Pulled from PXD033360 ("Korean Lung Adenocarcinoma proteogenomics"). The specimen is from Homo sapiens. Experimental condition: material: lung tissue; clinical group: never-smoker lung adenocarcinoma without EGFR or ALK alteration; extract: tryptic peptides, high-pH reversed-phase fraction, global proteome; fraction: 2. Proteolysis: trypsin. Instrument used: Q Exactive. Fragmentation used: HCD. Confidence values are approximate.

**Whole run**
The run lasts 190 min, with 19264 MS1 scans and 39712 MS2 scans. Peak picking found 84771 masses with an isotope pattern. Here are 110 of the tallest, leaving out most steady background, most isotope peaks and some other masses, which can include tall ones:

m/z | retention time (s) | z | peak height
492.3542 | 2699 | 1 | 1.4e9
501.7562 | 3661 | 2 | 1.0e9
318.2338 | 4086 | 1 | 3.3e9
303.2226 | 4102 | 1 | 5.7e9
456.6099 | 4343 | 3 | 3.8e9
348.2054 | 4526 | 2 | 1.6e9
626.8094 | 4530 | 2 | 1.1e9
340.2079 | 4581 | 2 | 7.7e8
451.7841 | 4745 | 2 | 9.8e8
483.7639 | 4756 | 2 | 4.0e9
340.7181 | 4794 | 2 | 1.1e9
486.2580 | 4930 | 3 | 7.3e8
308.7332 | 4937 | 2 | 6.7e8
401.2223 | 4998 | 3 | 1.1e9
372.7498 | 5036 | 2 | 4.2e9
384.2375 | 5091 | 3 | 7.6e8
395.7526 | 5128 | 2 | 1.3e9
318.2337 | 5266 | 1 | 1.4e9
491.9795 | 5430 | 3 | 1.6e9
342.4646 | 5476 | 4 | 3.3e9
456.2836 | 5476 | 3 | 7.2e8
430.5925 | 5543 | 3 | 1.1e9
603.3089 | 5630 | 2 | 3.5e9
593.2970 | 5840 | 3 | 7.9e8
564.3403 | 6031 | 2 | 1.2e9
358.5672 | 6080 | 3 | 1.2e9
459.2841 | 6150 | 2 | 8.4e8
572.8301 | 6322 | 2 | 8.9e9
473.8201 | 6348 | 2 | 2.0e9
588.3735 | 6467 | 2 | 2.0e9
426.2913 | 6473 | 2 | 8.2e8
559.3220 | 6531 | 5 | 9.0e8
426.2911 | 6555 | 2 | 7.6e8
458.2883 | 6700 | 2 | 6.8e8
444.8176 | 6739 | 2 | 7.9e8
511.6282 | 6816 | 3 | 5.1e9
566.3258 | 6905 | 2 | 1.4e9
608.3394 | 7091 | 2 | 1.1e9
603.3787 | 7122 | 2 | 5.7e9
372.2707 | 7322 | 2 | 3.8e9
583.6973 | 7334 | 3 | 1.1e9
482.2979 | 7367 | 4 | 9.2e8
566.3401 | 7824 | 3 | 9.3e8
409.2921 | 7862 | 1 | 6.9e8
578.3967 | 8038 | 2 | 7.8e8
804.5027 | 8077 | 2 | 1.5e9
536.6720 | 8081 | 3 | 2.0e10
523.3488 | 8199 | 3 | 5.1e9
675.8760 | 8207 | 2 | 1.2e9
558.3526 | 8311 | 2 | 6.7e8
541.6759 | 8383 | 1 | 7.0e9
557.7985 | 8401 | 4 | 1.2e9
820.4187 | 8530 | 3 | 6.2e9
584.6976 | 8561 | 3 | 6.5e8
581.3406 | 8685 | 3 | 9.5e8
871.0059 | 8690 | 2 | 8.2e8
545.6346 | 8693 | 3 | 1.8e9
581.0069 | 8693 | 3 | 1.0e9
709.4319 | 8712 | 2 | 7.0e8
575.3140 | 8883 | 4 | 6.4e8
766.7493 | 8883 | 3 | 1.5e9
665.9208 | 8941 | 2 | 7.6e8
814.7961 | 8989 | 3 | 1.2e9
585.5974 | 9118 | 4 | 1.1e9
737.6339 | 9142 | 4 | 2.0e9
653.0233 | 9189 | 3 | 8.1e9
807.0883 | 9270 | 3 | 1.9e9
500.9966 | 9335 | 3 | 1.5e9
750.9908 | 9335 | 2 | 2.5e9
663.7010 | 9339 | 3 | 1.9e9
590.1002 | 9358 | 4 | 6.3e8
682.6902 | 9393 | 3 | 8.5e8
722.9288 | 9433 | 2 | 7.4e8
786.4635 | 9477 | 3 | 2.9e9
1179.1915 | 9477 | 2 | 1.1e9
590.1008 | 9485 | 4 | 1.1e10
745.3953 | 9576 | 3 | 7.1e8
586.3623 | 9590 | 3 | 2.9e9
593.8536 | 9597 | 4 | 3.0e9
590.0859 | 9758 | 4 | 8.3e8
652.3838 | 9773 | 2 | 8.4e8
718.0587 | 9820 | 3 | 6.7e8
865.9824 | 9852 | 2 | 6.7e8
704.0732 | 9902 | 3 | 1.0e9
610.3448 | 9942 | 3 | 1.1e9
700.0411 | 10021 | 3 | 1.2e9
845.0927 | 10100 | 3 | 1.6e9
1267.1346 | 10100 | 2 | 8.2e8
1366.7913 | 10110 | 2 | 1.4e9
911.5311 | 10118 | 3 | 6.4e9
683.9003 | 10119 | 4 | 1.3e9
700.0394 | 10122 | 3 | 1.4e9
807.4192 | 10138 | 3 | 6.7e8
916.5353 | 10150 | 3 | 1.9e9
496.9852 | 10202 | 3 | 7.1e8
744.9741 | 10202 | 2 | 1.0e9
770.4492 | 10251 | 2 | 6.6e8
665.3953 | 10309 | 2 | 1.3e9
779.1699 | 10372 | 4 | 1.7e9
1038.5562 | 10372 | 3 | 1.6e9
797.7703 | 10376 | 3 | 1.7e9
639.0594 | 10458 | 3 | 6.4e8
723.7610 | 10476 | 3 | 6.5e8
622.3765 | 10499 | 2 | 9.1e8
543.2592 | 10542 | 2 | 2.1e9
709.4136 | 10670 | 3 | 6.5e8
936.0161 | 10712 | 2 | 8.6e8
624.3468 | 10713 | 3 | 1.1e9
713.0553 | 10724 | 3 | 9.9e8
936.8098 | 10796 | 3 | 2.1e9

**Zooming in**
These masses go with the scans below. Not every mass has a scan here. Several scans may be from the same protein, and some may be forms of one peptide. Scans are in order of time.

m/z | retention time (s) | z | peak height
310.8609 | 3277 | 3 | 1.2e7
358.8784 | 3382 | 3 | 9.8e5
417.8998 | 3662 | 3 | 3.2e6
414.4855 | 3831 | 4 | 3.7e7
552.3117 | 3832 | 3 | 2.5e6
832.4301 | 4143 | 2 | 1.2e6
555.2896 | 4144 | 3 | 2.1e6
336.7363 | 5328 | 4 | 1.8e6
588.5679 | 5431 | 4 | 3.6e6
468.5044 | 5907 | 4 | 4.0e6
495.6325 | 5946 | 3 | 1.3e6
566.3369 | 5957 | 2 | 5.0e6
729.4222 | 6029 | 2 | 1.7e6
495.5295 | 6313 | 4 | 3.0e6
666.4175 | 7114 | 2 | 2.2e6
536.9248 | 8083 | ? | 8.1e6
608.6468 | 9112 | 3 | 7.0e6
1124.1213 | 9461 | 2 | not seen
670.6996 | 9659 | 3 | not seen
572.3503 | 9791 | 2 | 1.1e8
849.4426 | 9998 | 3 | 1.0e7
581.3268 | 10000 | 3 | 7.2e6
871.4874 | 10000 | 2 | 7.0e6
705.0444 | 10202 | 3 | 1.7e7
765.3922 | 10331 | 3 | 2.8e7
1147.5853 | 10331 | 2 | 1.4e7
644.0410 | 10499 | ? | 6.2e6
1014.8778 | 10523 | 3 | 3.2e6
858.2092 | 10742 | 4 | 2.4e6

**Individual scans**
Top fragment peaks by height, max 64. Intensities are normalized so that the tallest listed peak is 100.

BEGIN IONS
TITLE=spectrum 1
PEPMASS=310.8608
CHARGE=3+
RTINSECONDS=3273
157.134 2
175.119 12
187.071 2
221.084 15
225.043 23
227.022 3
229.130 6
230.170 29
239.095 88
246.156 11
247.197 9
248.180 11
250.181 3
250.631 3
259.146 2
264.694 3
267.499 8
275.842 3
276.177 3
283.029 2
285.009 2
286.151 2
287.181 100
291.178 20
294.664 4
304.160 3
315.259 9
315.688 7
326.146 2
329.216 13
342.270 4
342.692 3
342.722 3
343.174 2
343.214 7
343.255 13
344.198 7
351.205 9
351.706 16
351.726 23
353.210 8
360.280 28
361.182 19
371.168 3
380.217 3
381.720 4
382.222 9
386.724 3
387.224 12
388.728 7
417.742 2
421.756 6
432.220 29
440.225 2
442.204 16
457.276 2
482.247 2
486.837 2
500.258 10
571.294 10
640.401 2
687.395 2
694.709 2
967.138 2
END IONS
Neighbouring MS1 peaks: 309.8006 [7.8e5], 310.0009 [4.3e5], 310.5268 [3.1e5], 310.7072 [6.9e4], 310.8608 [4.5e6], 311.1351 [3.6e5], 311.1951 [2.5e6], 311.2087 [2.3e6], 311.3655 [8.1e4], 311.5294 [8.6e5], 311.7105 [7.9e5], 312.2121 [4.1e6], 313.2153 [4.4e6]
Labelled peaks: none
Possible sequences: no peptide assigned

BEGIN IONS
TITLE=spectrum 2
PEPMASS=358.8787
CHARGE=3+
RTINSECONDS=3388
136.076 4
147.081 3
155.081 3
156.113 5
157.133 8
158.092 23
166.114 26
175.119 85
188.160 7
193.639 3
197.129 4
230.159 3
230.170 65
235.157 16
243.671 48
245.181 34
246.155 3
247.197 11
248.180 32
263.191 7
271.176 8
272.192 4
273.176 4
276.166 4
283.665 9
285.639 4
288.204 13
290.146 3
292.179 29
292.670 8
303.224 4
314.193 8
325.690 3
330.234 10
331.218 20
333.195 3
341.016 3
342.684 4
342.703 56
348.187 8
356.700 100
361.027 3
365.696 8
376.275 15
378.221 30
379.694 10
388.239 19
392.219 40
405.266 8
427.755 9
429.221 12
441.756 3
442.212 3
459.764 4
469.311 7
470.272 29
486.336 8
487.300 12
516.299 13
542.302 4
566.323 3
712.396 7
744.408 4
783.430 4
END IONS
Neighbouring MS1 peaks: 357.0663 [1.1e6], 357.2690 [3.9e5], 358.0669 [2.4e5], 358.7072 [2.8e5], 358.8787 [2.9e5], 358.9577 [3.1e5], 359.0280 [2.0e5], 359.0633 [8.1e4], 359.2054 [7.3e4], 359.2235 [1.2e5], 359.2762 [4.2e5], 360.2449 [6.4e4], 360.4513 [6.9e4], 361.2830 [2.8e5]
Labelled peaks:
m/z 158.092: y1-NH3
m/z 166.114: y2(2+)
m/z 175.119: y1
m/z 230.170: whole tag
m/z 303.224: a1
m/z 314.193: y2-NH3
m/z 331.218: b1
m/z 388.239: b2
m/z 429.221: y3-NH3
m/z 441.756: b6-H2O(2+)
m/z 516.299: b3
m/z 542.302: y4-NH3
m/z 744.408: b5
Possible sequences: {"[+229.1629]-TGQIDRR": 0.95}

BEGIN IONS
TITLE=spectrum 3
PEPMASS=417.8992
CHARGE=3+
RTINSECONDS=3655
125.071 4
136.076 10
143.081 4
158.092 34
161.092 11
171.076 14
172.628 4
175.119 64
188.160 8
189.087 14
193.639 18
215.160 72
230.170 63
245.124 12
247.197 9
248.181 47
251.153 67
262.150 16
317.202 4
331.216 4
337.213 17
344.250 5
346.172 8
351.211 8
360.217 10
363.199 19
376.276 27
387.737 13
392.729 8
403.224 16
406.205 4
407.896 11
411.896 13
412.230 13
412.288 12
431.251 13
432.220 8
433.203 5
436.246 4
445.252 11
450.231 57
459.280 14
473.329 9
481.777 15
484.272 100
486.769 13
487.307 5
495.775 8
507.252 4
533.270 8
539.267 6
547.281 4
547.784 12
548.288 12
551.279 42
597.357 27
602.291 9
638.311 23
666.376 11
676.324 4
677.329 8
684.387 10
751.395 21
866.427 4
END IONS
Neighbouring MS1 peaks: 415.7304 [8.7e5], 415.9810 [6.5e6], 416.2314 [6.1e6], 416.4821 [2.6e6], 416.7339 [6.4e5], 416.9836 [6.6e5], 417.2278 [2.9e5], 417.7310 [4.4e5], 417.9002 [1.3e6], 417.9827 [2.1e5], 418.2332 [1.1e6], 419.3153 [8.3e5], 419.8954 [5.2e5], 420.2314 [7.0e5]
Labelled peaks:
m/z 158.092: y1-NH3
m/z 161.092: internal ST-CO
m/z 171.076: internal ST-H2O
m/z 175.119: y1
m/z 189.087: internal ST
m/z 193.639: b1(2+)
m/z 230.170: whole tag
m/z 245.124: y2-NH3
m/z 251.153: b2(2+)
m/z 262.150: y2
m/z 346.172: y3-NH3
m/z 351.211: b4(2+)
m/z 363.199: y3
m/z 392.729: b5-H2O(2+)
m/z 411.896: parent-H2O(3+)
m/z 412.230: parent-H2O(3+) 13C
m/z 432.220: y4-H2O
m/z 433.203: y4-NH3
m/z 436.246: b6-H2O(2+)
m/z 445.252: b6(2+)
m/z 450.231: y4
m/z 484.272: b2-NH3
m/z 486.769: b7-H2O(2+)
m/z 495.775: b7(2+)
m/z 533.270: y5-H2O
m/z 551.279: y5
m/z 597.357: b3-NH3
m/z 638.311: y6
m/z 684.387: b4-NH3
m/z 751.395: y7
m/z 866.427: y8
Possible sequences: {"[+229.1629]-RDLSTSTSR": 0.99}

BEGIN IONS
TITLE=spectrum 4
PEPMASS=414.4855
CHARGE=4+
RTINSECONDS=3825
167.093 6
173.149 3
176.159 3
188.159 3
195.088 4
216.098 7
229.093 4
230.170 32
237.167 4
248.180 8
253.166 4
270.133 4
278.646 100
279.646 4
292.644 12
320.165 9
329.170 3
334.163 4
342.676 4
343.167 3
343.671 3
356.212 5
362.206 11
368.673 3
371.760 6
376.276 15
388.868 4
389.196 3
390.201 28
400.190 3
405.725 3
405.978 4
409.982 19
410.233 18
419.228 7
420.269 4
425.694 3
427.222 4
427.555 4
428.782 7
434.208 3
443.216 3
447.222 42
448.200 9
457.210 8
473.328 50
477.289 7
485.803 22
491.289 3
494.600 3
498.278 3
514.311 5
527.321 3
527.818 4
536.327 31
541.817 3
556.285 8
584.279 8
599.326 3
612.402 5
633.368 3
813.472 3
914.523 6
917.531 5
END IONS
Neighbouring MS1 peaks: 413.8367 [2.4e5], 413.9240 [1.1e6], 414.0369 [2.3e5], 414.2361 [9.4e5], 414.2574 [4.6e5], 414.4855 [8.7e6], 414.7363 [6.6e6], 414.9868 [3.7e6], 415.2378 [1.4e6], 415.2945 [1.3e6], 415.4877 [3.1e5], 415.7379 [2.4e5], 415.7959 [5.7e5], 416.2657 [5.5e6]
Labelled peaks:
m/z 167.093: internal GH-CO
m/z 195.088: internal GH
m/z 216.098: internal TN
m/z 229.093: internal NN
m/z 230.170: whole tag
m/z 237.167: y2(2+)
m/z 292.644: b3(2+)
m/z 334.163: b4-H2O(2+)
m/z 343.167: b4(2+)
m/z 362.206: a1
m/z 371.760: y4(2+)
m/z 376.276: y1
m/z 390.201: b1
m/z 400.190: b5(2+)
m/z 409.982: parent-H2O(4+)
m/z 410.233: parent-NH3(4+)
m/z 419.228: a2
m/z 420.269: y5-NH3(2+)
m/z 427.222: b9(3+)
m/z 427.555: b9(3+) 13C
m/z 428.782: y5(2+)
m/z 447.222: b2
m/z 457.210: b6(2+)
m/z 473.328: y2
m/z 477.289: y6-NH3(2+)
m/z 485.803: y6(2+)
m/z 498.278: internal NNLR
m/z 527.321: y7-H2O(2+)
m/z 527.818: y7-NH3(2+)
m/z 536.327: y7(2+)
m/z 556.285: a3
m/z 584.279: b3
m/z 612.402: y3-NH3
m/z 633.368: y9(2+)
Possible sequences: {"[+229.1629]-C[+57.0215]GHTNNLRPK[+229.1629]": 0.99}

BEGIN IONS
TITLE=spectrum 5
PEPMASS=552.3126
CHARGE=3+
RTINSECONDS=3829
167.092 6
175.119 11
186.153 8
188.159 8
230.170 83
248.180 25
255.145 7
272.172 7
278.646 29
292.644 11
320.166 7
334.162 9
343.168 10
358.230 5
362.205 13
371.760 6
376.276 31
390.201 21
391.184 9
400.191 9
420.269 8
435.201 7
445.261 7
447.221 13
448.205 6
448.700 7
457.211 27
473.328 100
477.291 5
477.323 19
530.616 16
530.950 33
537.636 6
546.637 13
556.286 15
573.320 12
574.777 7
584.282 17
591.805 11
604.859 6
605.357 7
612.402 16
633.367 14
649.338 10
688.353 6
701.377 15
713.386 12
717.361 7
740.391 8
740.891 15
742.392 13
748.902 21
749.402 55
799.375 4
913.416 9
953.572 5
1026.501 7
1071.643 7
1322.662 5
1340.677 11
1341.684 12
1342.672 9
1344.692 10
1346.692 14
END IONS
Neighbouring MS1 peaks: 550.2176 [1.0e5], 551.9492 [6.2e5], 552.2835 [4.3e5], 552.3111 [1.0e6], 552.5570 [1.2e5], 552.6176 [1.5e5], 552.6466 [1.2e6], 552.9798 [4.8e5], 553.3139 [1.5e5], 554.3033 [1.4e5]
Same neutral mass as scan 4, in a different charge state and at about the same time. The peaks in common include that scan's b3(2+), b4(2+), b5(2+), b6(2+), y1, y2, y4(2+) and y9(2+).
Labelled peaks:
m/z 230.170: whole tag
m/z 292.644: b3(2+)
m/z 334.162: b4-H2O(2+)
m/z 343.168: b4(2+)
m/z 362.205: a1
m/z 371.760: y4(2+)
m/z 376.276: y1
m/z 390.201: b1
m/z 391.184: b5-H2O(2+)
m/z 400.191: b5(2+)
m/z 420.269: y5-NH3(2+)
m/z 447.221: b2
m/z 448.205: b6-H2O(2+)
m/z 448.700: b6-NH3(2+)
m/z 457.211: b6(2+)
m/z 473.328: y2
m/z 477.291: y6-NH3(2+)
m/z 546.637: parent-NH3(3+)
m/z 556.286: a3
m/z 584.282: b3
m/z 591.805: b8(2+)
m/z 604.859: y8(2+)
m/z 605.357: y8(2+) 13C
m/z 612.402: y3-NH3
m/z 633.367: y9(2+)
m/z 799.375: b5
m/z 913.416: b6
m/z 953.572: y6-NH3
m/z 1026.501: b7
m/z 1071.643: y7
Possible sequences: {"[+229.1629]-C[+57.0215]GHTNNLRPK[+229.1629]": 0.99}

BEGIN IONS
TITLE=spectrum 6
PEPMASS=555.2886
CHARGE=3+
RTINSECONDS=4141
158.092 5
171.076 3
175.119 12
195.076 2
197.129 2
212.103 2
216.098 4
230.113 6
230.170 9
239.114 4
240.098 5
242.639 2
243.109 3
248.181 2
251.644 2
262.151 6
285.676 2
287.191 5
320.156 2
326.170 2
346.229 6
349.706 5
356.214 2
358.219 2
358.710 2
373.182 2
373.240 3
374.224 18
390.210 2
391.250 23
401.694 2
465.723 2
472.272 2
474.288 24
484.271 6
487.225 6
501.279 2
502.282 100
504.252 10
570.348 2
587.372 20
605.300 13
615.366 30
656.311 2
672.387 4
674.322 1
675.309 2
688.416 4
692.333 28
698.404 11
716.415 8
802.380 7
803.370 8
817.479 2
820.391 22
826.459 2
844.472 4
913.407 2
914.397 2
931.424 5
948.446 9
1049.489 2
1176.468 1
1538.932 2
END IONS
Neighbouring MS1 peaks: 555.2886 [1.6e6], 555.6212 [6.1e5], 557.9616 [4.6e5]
Labelled peaks:
m/z 158.092: y1-NH3
m/z 175.119: y1
m/z 212.103: internal TQ-H2O
m/z 216.098: internal SQ
m/z 230.113: internal TQ
m/z 230.170: whole tag
m/z 243.109: internal NQ
m/z 262.151: y2
m/z 287.191: b1
m/z 346.229: a2
m/z 356.214: b2-H2O
m/z 373.182: y3-NH3
m/z 374.224: b2
m/z 390.210: y3
m/z 401.694: y7-H2O(2+)
m/z 465.723: y8-H2O(2+)
m/z 474.288: a3
m/z 484.271: b3-H2O
m/z 487.225: y4-NH3
m/z 502.282: b3
m/z 504.252: y4
m/z 587.372: a4
m/z 605.300: y5
m/z 615.366: b4
m/z 674.322: y6-H2O
m/z 675.309: y6-NH3
m/z 688.416: a5
m/z 692.333: y6
m/z 698.404: b5-H2O
m/z 716.415: b5
m/z 802.380: y7-H2O
m/z 803.370: y7-NH3
m/z 820.391: y7
m/z 826.459: b6-H2O
m/z 844.472: b6
m/z 931.424: y8-NH3
m/z 948.446: y8
m/z 1049.489: y9
Possible sequences: {"[+229.1629]-GSQITQQSTNQSR": 0.99}

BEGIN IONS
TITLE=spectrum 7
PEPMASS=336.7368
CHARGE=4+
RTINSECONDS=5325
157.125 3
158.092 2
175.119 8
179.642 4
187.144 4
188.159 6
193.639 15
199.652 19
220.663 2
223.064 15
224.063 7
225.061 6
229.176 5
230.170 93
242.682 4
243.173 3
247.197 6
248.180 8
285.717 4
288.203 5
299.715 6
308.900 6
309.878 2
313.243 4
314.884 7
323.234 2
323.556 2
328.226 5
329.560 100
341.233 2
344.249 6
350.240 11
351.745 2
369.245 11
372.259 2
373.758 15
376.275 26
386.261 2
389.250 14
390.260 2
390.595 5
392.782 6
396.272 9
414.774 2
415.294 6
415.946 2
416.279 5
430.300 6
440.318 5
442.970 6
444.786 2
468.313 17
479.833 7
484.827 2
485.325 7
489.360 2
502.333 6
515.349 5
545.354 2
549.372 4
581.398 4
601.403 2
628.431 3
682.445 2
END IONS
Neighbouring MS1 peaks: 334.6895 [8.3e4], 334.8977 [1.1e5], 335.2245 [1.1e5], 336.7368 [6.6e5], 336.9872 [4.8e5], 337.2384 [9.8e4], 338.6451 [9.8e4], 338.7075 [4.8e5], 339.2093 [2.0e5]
Labelled peaks:
m/z 193.639: b1(2+)
m/z 230.170: whole tag
m/z 243.173: b2(2+)
m/z 299.715: b3(2+)
m/z 323.234: y3(2+)
m/z 323.556: b6(3+)
m/z 341.233: b4-H2O(2+)
m/z 350.240: b4(2+)
m/z 373.758: y4(2+)
m/z 376.275: y1
m/z 430.300: y5(2+)
m/z 468.313: b2-NH3
m/z 479.833: y6(2+)
m/z 484.827: b6(2+)
m/z 515.349: y2-NH3
m/z 581.398: b3-NH3
m/z 628.431: y3-NH3
m/z 682.445: b4-NH3
Possible sequences: {"[+229.1629]-RVLTLRK[+229.1629]": 0.75, "[+229.1629]-RVITLRK[+229.1629]": 0.25}

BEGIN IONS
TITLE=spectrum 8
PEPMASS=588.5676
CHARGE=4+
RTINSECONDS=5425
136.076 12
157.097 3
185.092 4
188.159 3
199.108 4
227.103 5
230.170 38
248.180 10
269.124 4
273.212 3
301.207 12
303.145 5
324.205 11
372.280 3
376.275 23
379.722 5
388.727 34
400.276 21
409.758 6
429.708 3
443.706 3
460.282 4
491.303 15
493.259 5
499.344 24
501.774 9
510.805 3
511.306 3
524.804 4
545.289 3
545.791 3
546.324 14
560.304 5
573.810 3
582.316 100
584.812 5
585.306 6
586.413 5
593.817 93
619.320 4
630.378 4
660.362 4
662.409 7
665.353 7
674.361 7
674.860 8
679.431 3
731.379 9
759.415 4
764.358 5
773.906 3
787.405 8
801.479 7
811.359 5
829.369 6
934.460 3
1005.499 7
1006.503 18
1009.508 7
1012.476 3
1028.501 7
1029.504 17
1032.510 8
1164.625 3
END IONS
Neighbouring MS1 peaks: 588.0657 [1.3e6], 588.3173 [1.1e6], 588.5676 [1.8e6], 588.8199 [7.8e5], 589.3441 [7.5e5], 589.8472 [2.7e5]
Labelled peaks:
m/z 136.076: immonium Y
m/z 157.097: internal PS-CO
m/z 185.092: internal PS
m/z 199.108: internal PE-CO
m/z 227.103: internal PE
m/z 230.170: whole tag
m/z 273.212: a1
m/z 301.207: b1
m/z 324.205: y3(2+)
m/z 372.280: a2
m/z 376.275: y1
m/z 379.722: y4-H2O(2+)
m/z 388.727: y4(2+)
m/z 400.276: b2
m/z 409.758: b5(2+)
m/z 491.303: y2
m/z 493.259: y6-NH3(2+)
m/z 499.344: b3
m/z 501.774: y6(2+)
m/z 524.804: b7(2+)
m/z 545.289: y7(2+)
m/z 545.791: y7(2+) 13C
m/z 582.316: b8(2+)
m/z 584.812: y8-H2O(2+)
m/z 585.306: y8-NH3(2+)
m/z 593.817: y8(2+)
m/z 630.378: y3-NH3
m/z 662.409: b4
m/z 665.353: b10-H2O(2+)
m/z 674.361: b10(2+)
m/z 674.860: b10(2+) 13C
m/z 759.415: y4-NH3
m/z 787.405: b12(2+)
m/z 801.479: b5-NH3
Possible sequences: {"[+229.1629]-AVVYRETDPSPEERDK[+229.1629] with an M+2 precursor": 0.99}

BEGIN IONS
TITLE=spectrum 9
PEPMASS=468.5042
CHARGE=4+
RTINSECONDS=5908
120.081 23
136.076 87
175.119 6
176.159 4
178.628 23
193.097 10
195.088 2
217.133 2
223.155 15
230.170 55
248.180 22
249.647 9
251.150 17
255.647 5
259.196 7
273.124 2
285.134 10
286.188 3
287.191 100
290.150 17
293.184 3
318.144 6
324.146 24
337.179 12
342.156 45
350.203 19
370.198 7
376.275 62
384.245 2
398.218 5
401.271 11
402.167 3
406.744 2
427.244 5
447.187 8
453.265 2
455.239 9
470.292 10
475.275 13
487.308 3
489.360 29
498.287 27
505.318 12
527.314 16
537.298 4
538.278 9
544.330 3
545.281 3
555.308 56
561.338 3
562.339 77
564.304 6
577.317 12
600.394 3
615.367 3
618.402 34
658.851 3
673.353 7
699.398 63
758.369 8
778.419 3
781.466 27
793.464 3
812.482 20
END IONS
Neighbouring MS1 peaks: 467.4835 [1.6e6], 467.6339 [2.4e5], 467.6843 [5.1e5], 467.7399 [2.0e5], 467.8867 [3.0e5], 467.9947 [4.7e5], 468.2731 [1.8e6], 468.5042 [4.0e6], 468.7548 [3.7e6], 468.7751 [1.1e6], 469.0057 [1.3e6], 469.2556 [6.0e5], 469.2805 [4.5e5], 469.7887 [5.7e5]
Labelled peaks:
m/z 120.081: immonium F
m/z 136.076: immonium Y
m/z 195.088: internal HG
m/z 223.155: internal HL-CO
m/z 230.170: whole tag
m/z 251.150: internal HL
m/z 259.196: a1
m/z 285.134: internal FH
m/z 287.191: b1
m/z 342.156: internal GFH
m/z 350.203: y4(2+)
m/z 376.275: y1
m/z 384.245: b2
m/z 398.218: internal FHL
m/z 406.744: y5(2+)
m/z 455.239: internal GFHL
m/z 470.292: a3
m/z 475.275: y6(2+)
m/z 487.308: y2-H2O
m/z 498.287: b3
m/z 505.318: y2
m/z 527.314: a4
m/z 537.298: b4-H2O
m/z 538.278: b4-NH3
m/z 544.330: y3-H2O
m/z 555.308: b4
m/z 562.339: y3
m/z 577.317: y8(2+)
m/z 658.851: y9(2+)
m/z 699.398: y4
m/z 758.369: b6-NH3
m/z 812.482: y5
Possible sequences: {"[+229.1629]-GPNGYGFHLHGEK[+229.1629]": 0.99}

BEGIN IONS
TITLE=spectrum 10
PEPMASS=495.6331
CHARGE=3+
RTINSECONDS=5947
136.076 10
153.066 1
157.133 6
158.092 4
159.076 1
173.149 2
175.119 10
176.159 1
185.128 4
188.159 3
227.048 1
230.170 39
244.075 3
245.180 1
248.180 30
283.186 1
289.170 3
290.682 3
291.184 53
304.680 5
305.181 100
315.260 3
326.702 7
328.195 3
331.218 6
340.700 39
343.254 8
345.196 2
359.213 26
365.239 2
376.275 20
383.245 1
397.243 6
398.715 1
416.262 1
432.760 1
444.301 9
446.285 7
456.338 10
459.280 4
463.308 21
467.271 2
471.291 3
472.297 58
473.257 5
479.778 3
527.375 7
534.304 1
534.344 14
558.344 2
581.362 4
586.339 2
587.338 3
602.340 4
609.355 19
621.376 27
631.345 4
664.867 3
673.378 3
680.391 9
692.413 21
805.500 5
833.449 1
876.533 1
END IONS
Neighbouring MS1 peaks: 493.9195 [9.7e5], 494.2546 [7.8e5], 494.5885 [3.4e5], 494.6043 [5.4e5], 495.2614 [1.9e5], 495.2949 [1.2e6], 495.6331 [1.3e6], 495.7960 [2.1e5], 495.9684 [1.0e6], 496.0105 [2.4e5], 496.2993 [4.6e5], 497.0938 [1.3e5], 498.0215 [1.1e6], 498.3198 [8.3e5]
Labelled peaks:
m/z 157.133: internal AL-CO
m/z 159.076: internal AS
m/z 185.128: internal AL
m/z 230.170: whole tag
m/z 305.181: b3(2+)
m/z 331.218: a1
m/z 340.700: b4(2+)
m/z 359.213: b1
m/z 376.275: y1
m/z 397.243: b5(2+)
m/z 432.760: b6(2+)
m/z 444.301: a2
m/z 446.285: y2-NH3
m/z 463.308: y2
m/z 467.271: b7-H2O(2+)
m/z 472.297: b2
m/z 534.344: y3
m/z 581.362: a3
m/z 609.355: b3
m/z 621.376: y4
m/z 680.391: b4
m/z 692.413: y5
m/z 805.500: y6
m/z 876.533: y7
Possible sequences: {"[+229.1629]-EIHALASASK[+229.1629]": 0.99}

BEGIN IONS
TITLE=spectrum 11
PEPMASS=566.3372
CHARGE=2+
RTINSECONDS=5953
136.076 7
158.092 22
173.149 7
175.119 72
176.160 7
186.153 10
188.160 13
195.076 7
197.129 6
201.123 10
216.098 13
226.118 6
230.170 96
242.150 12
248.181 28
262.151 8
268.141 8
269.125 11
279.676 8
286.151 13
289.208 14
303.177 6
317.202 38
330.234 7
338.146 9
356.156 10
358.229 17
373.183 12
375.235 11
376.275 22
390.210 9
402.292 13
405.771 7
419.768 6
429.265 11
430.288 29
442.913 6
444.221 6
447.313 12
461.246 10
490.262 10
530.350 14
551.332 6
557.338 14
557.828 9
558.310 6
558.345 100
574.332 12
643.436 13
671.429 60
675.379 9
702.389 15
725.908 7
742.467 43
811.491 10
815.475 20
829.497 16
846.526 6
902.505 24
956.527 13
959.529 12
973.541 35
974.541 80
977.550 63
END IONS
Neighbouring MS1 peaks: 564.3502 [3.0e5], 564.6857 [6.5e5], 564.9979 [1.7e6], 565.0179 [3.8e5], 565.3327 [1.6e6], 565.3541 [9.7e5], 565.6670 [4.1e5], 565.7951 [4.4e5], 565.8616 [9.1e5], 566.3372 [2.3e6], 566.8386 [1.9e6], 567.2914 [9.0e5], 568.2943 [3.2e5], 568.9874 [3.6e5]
Labelled peaks:
m/z 158.092: y1-NH3
m/z 175.119: y1
m/z 216.098: internal SQ
m/z 230.170: whole tag
m/z 242.150: internal LQ
m/z 286.151: y2-NH3
m/z 289.208: a1
m/z 303.177: y2
m/z 317.202: b1
m/z 373.183: y3-NH3
m/z 390.210: y3
m/z 402.292: a2
m/z 430.288: b2
m/z 444.221: y4-NH3
m/z 461.246: y4
m/z 530.350: a3
m/z 557.338: parent-H2O(2+)
m/z 557.828: parent-NH3(2+)
m/z 558.345: b3
m/z 574.332: y5
m/z 643.436: a4
m/z 671.429: b4
m/z 702.389: y6
m/z 742.467: b5
m/z 811.491: b6-H2O
m/z 815.475: y7
m/z 829.497: b6
Possible sequences: {"[+229.1629]-SLQLASQR": 0.99}

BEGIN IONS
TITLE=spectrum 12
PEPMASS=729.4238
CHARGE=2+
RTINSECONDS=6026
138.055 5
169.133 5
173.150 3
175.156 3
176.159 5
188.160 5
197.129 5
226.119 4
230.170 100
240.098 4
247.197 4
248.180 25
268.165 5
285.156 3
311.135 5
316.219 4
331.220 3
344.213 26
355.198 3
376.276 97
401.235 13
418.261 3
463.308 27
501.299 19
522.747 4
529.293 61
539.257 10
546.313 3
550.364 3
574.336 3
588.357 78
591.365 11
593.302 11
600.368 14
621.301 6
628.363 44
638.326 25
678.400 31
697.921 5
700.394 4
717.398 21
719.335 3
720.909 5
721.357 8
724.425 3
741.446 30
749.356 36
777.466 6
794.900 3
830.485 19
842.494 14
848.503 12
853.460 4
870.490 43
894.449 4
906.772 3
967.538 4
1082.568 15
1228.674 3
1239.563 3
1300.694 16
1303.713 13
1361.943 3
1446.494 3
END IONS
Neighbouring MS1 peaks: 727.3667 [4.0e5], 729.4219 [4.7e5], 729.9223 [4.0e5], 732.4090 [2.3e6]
Labelled peaks:
m/z 230.170: whole tag
m/z 285.156: internal GQV
m/z 316.219: a1
m/z 344.213: b1
m/z 376.276: y1
m/z 401.235: b2
m/z 501.299: a3
m/z 529.293: b3
m/z 588.357: y3
m/z 600.368: a4
m/z 628.363: b4
m/z 717.398: y4
m/z 720.909: parent-NH3(2+)
m/z 724.425: b5-NH3
m/z 741.446: b5
m/z 830.485: y5
m/z 842.494: a6
m/z 853.460: b6-NH3
m/z 870.490: b6
m/z 967.538: b7
m/z 1082.568: b8
Possible sequences: {"[+229.1629]-NGQVIEPDK[+229.1629]": 0.99}

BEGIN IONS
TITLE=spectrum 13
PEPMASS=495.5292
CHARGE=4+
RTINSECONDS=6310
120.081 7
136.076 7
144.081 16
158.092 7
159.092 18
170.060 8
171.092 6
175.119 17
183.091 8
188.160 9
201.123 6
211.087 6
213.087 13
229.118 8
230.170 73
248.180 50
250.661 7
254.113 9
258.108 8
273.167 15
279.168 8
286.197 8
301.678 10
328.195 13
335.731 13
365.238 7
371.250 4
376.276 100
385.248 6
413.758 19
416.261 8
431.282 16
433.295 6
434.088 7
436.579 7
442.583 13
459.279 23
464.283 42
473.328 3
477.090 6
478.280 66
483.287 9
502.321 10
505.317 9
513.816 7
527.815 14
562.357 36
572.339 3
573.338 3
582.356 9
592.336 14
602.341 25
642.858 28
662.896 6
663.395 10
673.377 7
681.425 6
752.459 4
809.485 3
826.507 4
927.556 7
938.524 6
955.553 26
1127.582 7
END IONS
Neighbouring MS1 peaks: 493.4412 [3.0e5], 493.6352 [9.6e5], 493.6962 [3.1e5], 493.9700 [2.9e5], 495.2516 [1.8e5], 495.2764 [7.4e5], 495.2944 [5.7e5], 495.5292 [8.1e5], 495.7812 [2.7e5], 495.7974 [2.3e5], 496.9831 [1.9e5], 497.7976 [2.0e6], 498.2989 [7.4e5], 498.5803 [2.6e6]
Labelled peaks:
m/z 159.092: immonium W
m/z 230.170: whole tag
m/z 250.661: b2(2+)
m/z 258.108: internal AGE
m/z 273.167: y2-NH3(2+)
m/z 376.276: y1
m/z 385.248: b5(2+)
m/z 413.758: b6(2+)
m/z 478.280: b7(2+)
m/z 483.287: b2-NH3
m/z 527.815: b8(2+)
m/z 562.357: y2
m/z 582.356: b3-NH3
m/z 592.336: b9(2+)
m/z 681.425: b4-NH3
m/z 752.459: b5-NH3
m/z 809.485: b6-NH3
m/z 826.507: b6
m/z 927.556: a7
m/z 938.524: b7-NH3
m/z 955.553: b7
Possible sequences: {"[+229.1629]-RNVVAGEVEM[+15.9949]SWK[+229.1629]": 0.90}

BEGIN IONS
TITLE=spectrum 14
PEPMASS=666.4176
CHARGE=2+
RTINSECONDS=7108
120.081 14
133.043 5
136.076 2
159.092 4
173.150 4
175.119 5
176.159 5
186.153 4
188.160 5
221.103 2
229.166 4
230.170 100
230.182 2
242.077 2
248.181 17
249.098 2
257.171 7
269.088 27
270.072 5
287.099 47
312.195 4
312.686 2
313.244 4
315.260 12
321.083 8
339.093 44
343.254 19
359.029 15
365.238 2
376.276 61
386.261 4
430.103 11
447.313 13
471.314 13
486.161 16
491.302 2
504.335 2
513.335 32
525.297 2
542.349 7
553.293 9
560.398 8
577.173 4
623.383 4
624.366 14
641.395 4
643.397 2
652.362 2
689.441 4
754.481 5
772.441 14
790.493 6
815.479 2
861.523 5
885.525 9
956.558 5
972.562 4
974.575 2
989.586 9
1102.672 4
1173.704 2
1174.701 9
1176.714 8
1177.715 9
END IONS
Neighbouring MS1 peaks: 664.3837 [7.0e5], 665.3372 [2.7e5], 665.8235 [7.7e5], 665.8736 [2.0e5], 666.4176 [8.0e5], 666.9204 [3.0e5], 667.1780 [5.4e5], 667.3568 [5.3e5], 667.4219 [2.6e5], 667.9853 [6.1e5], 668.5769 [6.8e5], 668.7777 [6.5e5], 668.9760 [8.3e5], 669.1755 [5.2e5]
Labelled peaks:
m/z 230.170: whole tag
m/z 315.260: a1
m/z 343.254: b1
m/z 376.276: y1
m/z 447.313: y2
m/z 471.314: b2
m/z 542.349: b3
m/z 560.398: y3
m/z 643.397: b4
m/z 689.441: y4
m/z 772.441: b5
m/z 790.493: y5
m/z 861.523: y6
m/z 885.525: b6
m/z 956.558: b7
m/z 972.562: y7-NH3
m/z 989.586: y7
Possible sequences: {"[+229.1629]-IQATEIAK[+229.1629]": 0.99}

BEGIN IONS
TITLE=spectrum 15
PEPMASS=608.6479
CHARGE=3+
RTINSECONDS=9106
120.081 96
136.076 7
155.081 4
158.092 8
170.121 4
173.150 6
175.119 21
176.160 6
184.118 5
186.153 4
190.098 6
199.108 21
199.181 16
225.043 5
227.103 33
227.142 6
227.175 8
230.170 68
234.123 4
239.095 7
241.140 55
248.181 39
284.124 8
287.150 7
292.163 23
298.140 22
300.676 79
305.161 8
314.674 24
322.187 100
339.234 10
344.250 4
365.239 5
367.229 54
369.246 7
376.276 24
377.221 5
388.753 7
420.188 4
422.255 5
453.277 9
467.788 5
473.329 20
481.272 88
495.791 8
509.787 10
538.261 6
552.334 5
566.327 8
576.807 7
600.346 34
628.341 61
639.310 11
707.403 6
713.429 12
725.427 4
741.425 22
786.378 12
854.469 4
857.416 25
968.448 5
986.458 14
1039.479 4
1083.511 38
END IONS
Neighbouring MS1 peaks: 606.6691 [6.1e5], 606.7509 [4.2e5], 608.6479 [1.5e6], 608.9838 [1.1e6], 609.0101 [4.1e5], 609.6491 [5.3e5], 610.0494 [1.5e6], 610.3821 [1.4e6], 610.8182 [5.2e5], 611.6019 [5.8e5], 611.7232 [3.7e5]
Labelled peaks:
m/z 120.081: immonium F
m/z 158.092: y1-NH3
m/z 175.119: y1
m/z 184.118: b1(2+)
m/z 199.108: internal PE-CO
m/z 227.103: internal PE
m/z 230.170: whole tag
m/z 241.140: b2(2+)
m/z 298.140: internal PEA
m/z 305.161: y2-NH3
m/z 314.674: b3(2+)
m/z 322.187: y2
m/z 339.234: a1
m/z 367.229: b1
m/z 420.188: y3-NH3
m/z 453.277: a2
m/z 481.272: b2
m/z 538.261: y4
m/z 600.346: a3
m/z 628.341: b3
m/z 639.310: y5
m/z 713.429: a4
m/z 741.425: b4
m/z 786.378: y6
m/z 857.416: y7
m/z 968.448: y8-H2O
m/z 986.458: y8
m/z 1083.511: y9
Possible sequences: {"[+229.1629]-HNFLPEAFTTDFR": 0.99}

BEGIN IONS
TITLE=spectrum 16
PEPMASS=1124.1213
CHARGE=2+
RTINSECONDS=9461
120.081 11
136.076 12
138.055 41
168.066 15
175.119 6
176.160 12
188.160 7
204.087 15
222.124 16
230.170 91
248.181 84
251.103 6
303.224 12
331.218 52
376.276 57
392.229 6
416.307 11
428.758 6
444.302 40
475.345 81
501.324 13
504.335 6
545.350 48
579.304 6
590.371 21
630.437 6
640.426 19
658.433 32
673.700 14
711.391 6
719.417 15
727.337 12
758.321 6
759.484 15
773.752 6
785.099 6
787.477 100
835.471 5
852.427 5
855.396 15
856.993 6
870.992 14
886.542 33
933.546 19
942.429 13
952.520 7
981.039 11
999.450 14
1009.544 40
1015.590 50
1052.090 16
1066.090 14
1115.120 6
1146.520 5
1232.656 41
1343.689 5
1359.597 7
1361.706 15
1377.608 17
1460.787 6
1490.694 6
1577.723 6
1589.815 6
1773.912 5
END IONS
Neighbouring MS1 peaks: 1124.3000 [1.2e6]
Labelled peaks:
m/z 230.170: whole tag
m/z 303.224: a1
m/z 331.218: b1
m/z 376.276: y1
m/z 416.307: a2
m/z 444.302: b2
m/z 475.345: y2
m/z 545.350: b3
m/z 590.371: y3
m/z 630.437: a4
m/z 640.426: b4-H2O
m/z 658.433: b4
m/z 719.417: y4
m/z 759.484: a5
m/z 787.477: b5
m/z 886.542: b6
m/z 933.546: y6
m/z 1015.590: b7
m/z 1115.120: parent-H2O(2+)
m/z 1232.656: y9
m/z 1343.689: y10-H2O
m/z 1361.706: y10
m/z 1589.815: y12
Possible sequences: {"[+229.1629]-TITLEVEPSDTIEN[+0.9840]VK[+229.1629]": 0.99}

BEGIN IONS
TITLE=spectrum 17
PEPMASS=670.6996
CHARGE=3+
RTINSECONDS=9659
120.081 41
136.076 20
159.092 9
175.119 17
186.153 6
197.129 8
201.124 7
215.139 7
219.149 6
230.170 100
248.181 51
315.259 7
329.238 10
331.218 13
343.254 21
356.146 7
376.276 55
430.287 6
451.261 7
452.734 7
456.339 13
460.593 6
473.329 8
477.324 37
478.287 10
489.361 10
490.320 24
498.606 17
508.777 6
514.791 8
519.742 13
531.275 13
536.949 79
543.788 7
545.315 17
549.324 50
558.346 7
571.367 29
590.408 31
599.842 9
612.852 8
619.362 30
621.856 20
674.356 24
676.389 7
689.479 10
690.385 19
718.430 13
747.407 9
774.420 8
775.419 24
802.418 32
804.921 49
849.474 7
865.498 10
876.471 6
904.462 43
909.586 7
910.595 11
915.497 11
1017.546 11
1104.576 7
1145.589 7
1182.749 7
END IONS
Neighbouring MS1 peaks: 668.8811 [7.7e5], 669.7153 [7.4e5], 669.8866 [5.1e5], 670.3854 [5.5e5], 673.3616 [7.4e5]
Labelled peaks:
m/z 120.081: immonium F
m/z 230.170: whole tag
m/z 329.238: b1
m/z 376.276: y1
m/z 490.320: y2
m/z 545.315: b3
m/z 619.362: y3
m/z 674.356: b4
m/z 718.430: y4
m/z 774.420: a5
m/z 802.418: b5
m/z 865.498: y5
m/z 915.497: b6
m/z 1145.589: b8
Possible sequences: {"[+229.1629]-VSEEQLTEFVENK[+229.1629]": 0.99}
Probable second peptide in the scan: [+229.1629]-TFAPEEISAM[+15.9949]VLTK[+229.1629]/3 at m/z 671.04, with y2 477.324, b2 478.287, b3 549.324, y3 590.408, y4 689.479, b5 775.419, b6 904.462, b7 1017.546, b8 1104.576

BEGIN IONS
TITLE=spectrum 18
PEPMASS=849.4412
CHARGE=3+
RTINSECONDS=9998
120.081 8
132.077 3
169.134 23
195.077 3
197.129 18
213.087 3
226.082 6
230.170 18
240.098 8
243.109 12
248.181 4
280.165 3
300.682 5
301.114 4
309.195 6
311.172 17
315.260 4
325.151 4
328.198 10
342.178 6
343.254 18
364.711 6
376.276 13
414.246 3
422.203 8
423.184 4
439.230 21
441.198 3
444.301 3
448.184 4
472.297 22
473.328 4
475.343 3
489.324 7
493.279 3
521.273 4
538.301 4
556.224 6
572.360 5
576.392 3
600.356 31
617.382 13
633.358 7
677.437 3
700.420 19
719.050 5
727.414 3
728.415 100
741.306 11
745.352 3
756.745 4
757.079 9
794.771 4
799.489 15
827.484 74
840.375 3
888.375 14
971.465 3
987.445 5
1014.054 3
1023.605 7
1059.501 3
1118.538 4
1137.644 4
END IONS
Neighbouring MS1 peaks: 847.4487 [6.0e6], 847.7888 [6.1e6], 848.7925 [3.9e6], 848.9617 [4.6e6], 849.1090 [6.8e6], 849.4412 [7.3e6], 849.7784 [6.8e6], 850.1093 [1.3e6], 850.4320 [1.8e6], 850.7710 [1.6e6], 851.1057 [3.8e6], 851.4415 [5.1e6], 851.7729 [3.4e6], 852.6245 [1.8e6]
Labelled peaks:
m/z 120.081: immonium F
m/z 169.134: internal VP-CO
m/z 197.129: internal VP
m/z 230.170: whole tag
m/z 243.109: internal NQ
m/z 301.114: internal GQD
m/z 311.172: internal PVN
m/z 315.260: a1
m/z 342.178: internal VNQ
m/z 343.254: b1
m/z 439.230: internal PVNQ
m/z 444.301: a2
m/z 448.184: internal FGQD
m/z 472.297: b2
m/z 538.301: internal PVNQV
m/z 572.360: a3
m/z 600.356: b3
m/z 700.420: a4
m/z 728.415: b4
m/z 799.489: a5
m/z 827.484: b5
m/z 971.465: y9-CH4SO
m/z 1023.605: b7
m/z 1118.538: y10-CH4SO
m/z 1137.644: b8
Possible sequences: {"[+229.1629]-LEQQVPVNQVFGQDEM[+15.9949]IDVI": 0.90}

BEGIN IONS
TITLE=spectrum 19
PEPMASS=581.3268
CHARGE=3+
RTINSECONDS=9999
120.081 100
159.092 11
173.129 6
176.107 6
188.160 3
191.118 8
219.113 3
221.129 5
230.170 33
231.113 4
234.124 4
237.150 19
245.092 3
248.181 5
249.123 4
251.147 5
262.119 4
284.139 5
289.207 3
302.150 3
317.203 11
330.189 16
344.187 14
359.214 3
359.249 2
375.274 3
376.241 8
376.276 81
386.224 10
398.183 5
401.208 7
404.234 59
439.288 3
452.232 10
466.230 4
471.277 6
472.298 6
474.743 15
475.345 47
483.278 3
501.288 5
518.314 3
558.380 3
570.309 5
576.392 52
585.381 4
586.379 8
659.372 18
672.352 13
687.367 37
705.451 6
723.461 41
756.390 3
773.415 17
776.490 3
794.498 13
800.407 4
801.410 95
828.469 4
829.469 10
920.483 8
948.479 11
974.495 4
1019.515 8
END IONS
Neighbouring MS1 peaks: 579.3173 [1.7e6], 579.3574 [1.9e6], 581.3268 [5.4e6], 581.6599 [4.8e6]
Labelled peaks:
m/z 120.081: immonium F
m/z 159.092: immonium W
m/z 191.118: internal FA-CO
m/z 219.113: internal FA
m/z 221.129: internal FT-CO
m/z 230.170: whole tag
m/z 231.113: internal FT-H2O
m/z 234.124: internal NF-CO
m/z 249.123: internal FT
m/z 262.119: internal NF
m/z 284.139: internal PW
m/z 289.207: a1
m/z 317.203: b1
m/z 359.249: y1-NH3
m/z 376.241: a2
m/z 376.276: y1
m/z 386.224: b2-H2O
m/z 398.183: internal PWN
m/z 404.234: b2
m/z 475.345: y2
m/z 483.278: b3-H2O
m/z 501.288: b3
m/z 558.380: y3-H2O
m/z 576.392: y3
m/z 659.372: a4
m/z 687.367: b4
m/z 705.451: y4-H2O
m/z 723.461: y4
m/z 773.415: a5
m/z 776.490: y5-H2O
m/z 794.498: y5
m/z 801.410: b5
m/z 920.483: a6
m/z 948.479: b6
m/z 1019.515: b7
Possible sequences: {"[+229.1629]-SSPWNFAFTVK[+229.1629]": 0.99}

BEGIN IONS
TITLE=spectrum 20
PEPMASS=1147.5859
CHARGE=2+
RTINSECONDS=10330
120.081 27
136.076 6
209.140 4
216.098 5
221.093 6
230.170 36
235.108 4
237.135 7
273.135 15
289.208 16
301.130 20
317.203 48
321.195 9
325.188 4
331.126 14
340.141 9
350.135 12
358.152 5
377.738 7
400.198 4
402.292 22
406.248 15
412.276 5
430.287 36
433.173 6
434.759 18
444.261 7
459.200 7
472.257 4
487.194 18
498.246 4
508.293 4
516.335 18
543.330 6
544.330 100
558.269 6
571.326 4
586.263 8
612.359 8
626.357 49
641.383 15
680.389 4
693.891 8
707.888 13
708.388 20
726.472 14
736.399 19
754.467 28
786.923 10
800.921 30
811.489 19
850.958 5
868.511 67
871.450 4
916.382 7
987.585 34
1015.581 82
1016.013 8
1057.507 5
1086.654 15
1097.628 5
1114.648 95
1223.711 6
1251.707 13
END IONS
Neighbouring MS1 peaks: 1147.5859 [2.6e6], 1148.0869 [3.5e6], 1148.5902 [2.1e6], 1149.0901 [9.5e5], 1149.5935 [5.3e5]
Labelled peaks:
m/z 120.081: immonium F
m/z 136.076: immonium Y
m/z 209.140: internal VH-CO
m/z 216.098: internal TN
m/z 221.093: internal YG
m/z 230.170: whole tag
m/z 237.135: internal VH
m/z 273.135: internal HY-CO
m/z 289.208: a1
m/z 301.130: internal HY
m/z 317.203: b1
m/z 325.188: internal INP
m/z 331.126: internal TND
m/z 350.135: internal YGE
m/z 358.152: internal HYG
m/z 400.198: internal VHY
m/z 402.292: a2
m/z 412.276: b2-H2O
m/z 430.287: b2
m/z 472.257: internal PLGGF
m/z 487.194: internal HYGE
m/z 516.335: a3
m/z 544.330: b3
m/z 571.326: internal PLGGFV
m/z 626.357: b10(2+)
m/z 641.383: b4
m/z 707.888: b11(2+)
m/z 708.388: b11(2+) 13C
m/z 726.472: a5
m/z 736.399: b12(2+)
m/z 754.467: b5
m/z 800.921: b13(2+)
m/z 811.489: b6
m/z 868.511: b7
m/z 987.585: a8
m/z 1015.581: b8
m/z 1086.654: a9
m/z 1097.628: b9-NH3
m/z 1114.648: b9
m/z 1223.711: a10
m/z 1251.707: b10
Possible sequences: {"[+229.1629]-SINPLGGFVHYGEVTNDFV": 0.99}

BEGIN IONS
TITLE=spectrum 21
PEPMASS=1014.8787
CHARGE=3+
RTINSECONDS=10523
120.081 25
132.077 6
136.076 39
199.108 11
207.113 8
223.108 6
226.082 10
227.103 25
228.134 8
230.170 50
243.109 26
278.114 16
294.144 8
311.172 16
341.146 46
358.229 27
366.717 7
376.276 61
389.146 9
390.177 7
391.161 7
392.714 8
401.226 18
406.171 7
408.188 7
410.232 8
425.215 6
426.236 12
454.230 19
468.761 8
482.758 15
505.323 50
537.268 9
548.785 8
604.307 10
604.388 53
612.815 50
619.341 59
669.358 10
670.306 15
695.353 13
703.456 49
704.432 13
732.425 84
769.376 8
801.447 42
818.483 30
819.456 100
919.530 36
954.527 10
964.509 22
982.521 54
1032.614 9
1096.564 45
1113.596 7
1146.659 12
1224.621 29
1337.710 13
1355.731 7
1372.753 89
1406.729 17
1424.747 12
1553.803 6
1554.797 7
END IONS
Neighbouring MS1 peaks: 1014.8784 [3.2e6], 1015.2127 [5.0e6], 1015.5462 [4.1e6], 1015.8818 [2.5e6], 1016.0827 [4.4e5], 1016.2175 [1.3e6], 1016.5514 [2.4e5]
Labelled peaks:
m/z 120.081: immonium F
m/z 136.076: immonium Y
m/z 199.108: internal PE-CO
m/z 227.103: internal PE
m/z 228.134: internal NL
m/z 230.170: whole tag
m/z 243.109: internal NQ
m/z 278.114: internal YN
m/z 341.146: internal PEN
m/z 358.229: b1
m/z 376.276: y1
m/z 406.171: internal YNQ
m/z 454.230: internal PENL
m/z 505.323: y2
m/z 604.388: y3
m/z 619.341: b3
m/z 670.306: internal PENLTD
m/z 703.456: y4
m/z 704.432: a4
m/z 732.425: b4
m/z 801.447: b5-H2O
m/z 818.483: y5
m/z 819.456: b5
m/z 919.530: y6
m/z 954.527: a6
m/z 964.509: b6-H2O
m/z 982.521: b6
m/z 1032.614: y7
m/z 1096.564: b7
m/z 1146.659: y8
m/z 1224.621: b8
m/z 1337.710: b9
m/z 1355.731: y10-NH3
m/z 1372.753: y10
m/z 1406.729: b10-H2O
m/z 1424.747: b10
m/z 1553.803: b11-H2O
m/z 1554.797: b11-H2O 13C
Possible sequences: {"[+229.1629]-QFNLSYNQLSFVPENLTDVVEK[+229.1629]": 0.99}

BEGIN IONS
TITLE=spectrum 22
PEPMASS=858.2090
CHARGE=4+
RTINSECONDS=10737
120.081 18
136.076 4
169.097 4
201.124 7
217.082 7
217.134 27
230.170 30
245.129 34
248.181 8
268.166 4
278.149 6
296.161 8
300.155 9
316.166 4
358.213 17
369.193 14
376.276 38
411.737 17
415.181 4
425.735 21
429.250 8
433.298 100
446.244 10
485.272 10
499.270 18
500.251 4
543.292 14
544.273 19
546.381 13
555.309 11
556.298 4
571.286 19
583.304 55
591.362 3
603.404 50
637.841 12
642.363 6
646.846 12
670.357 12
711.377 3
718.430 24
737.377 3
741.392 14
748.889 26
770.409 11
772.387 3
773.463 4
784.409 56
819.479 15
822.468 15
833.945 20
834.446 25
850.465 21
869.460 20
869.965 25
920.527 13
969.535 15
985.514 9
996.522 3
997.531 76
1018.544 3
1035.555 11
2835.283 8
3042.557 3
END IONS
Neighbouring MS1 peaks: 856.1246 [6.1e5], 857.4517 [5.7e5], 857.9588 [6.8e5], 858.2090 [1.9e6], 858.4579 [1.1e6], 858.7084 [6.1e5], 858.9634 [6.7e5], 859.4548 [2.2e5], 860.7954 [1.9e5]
Labelled peaks:
m/z 120.081: immonium F
m/z 169.097: internal AP
m/z 217.082: internal DT
m/z 217.134: internal FP-CO
m/z 230.170: whole tag
m/z 245.129: internal FP
m/z 268.166: internal PGL
m/z 278.149: internal PPT-H2O
m/z 296.161: internal PPT
m/z 300.155: internal LAD
m/z 316.166: internal APF
m/z 358.213: internal LFP
m/z 369.193: b5(2+)
m/z 376.276: y1
m/z 415.181: internal ADLD
m/z 425.735: b6(2+)
m/z 429.250: internal APFL
m/z 433.298: y2
m/z 446.244: b2
m/z 499.270: b7(2+)
m/z 500.251: internal PPTFG
m/z 544.273: internal PFLAD
m/z 546.381: y3
m/z 555.309: a3
m/z 571.286: internal PPTFGA
m/z 583.304: b3
m/z 603.404: y4
m/z 637.841: b10-H2O(2+)
m/z 646.846: b10(2+)
m/z 711.377: b11-H2O(2+)
m/z 718.430: y5
m/z 737.377: b5
m/z 748.889: b12(2+)
m/z 784.409: b13(2+)
m/z 819.479: y6
m/z 822.468: a6
m/z 833.945: b14(2+)
m/z 834.446: b14(2+) 13C
m/z 850.465: b6
m/z 869.460: b15(2+)
m/z 869.965: b15(2+) 13C
m/z 920.527: y7
m/z 969.535: a7
m/z 997.531: b7
m/z 1035.555: y8
Possible sequences: {"[+229.1629]-ESHPGLFPPTFGAVAPFLADLDTTDGLGK[+229.1629] with an M+1 precursor": 0.99}

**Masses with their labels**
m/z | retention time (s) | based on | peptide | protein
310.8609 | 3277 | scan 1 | not assigned | -
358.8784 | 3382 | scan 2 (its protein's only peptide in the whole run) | [+229.1629]-TGQIDRR | IFT140 (rests on one peptide)
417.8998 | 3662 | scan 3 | [+229.1629]-RDLSTSTSR | ZC3H7A
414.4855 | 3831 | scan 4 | [+229.1629]-C[+57.0215]GHTNNLRPK[+229.1629] | UBA52
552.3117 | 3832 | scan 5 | [+229.1629]-C[+57.0215]GHTNNLRPK[+229.1629] | UBA52
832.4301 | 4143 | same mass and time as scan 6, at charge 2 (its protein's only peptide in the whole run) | [+229.1629]-GSQITQQSTNQSR | CDK9 (rests on one peptide)
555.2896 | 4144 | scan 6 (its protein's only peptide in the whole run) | [+229.1629]-GSQITQQSTNQSR | CDK9 (rests on one peptide)
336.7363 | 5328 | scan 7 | [+229.1629]-RVLTLRK[+229.1629] (I or L uncertain) | RPL3 (or a close relative)
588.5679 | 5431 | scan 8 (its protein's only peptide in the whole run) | [+229.1629]-AVVYRETDPSPEERDK[+229.1629] with an M+2 precursor | EPB41L1 (rests on one peptide)
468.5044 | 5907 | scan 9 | [+229.1629]-GPNGYGFHLHGEK[+229.1629] | NHERF1
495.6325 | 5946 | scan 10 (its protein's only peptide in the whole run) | [+229.1629]-EIHALASASK[+229.1629] | ACOX3 (rests on one peptide)
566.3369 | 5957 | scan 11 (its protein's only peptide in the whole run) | [+229.1629]-SLQLASQR | SKIC3 (rests on one peptide)
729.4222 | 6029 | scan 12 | [+229.1629]-NGQVIEPDK[+229.1629] | ZC3H7A
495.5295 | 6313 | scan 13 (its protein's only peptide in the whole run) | [+229.1629]-RNVVAGEVEM[+15.9949]SWK[+229.1629] | VIL1 (rests on one peptide)
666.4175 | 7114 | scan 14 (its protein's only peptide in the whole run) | [+229.1629]-IQATEIAK[+229.1629] | DNAJC25 (rests on one peptide)
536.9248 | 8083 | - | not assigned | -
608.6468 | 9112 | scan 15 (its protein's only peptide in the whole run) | [+229.1629]-HNFLPEAFTTDFR | EDEM3 (rests on one peptide)
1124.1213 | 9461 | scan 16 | [+229.1629]-TITLEVEPSDTIEN[+0.9840]VK[+229.1629] | UBA52 (or a close relative)
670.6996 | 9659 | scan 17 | [+229.1629]-VSEEQLTEFVENK[+229.1629] | LRRK2
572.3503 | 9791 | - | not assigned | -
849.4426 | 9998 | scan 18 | [+229.1629]-LEQQVPVNQVFGQDEM[+15.9949]IDVI | RPL3
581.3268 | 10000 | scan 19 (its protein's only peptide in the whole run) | [+229.1629]-SSPWNFAFTVK[+229.1629] | EPB41L1 (rests on one peptide)
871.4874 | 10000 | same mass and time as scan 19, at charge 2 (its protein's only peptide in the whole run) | [+229.1629]-SSPWNFAFTVK[+229.1629] | EPB41L1 (rests on one peptide)
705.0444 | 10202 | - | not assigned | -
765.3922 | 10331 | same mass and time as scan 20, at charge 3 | [+229.1629]-SINPLGGFVHYGEVTNDFV | RPL3
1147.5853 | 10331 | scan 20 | [+229.1629]-SINPLGGFVHYGEVTNDFV | RPL3
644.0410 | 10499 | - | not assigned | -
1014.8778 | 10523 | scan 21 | [+229.1629]-QFNLSYNQLSFVPENLTDVVEK[+229.1629] | LRRK2
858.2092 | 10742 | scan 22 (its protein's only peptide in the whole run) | [+229.1629]-ESHPGLFPPTFGAVAPFLADLDTTDGLGK[+229.1629] with an M+1 precursor | NID1 (rests on one peptide)

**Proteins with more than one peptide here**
- Scans 3 and 12: 2 peptides of Zinc finger CCCH domain-containing protein 7A (ZC3H7A, Q8IWR0). These scans cover residues 369-377 and 718-726 of its 971 residues.
- Scans 4, 5 and 16: 2 peptides of Ubiquitin-ribosomal protein eL40 fusion protein (UBA52, P62987). These scans cover residues 12-27 and 115-124 of its 128 residues. 1 of the peptides could also come from a close relative.
- Scans 7, 18 and 20: 3 peptides of Large ribosomal subunit protein uL3 (RPL3, P39023). These scans cover residues 201-220, 313-331 and 343-349 of its 403 residues. 1 of the peptides could also come from a close relative.
- Scans 8 and 19: 2 peptides of Band 4.1-like protein 1 (EPB41L1, Q9H4G0). These scans cover residues 164-174 and 861-876 of its 881 residues.
- Scans 17 and 21: 2 peptides of Leucine-rich repeat serine/threonine-protein kinase 2 (LRRK2, Q5S007). These scans cover residues 191-203 and 1087-1108 of its 2527 residues.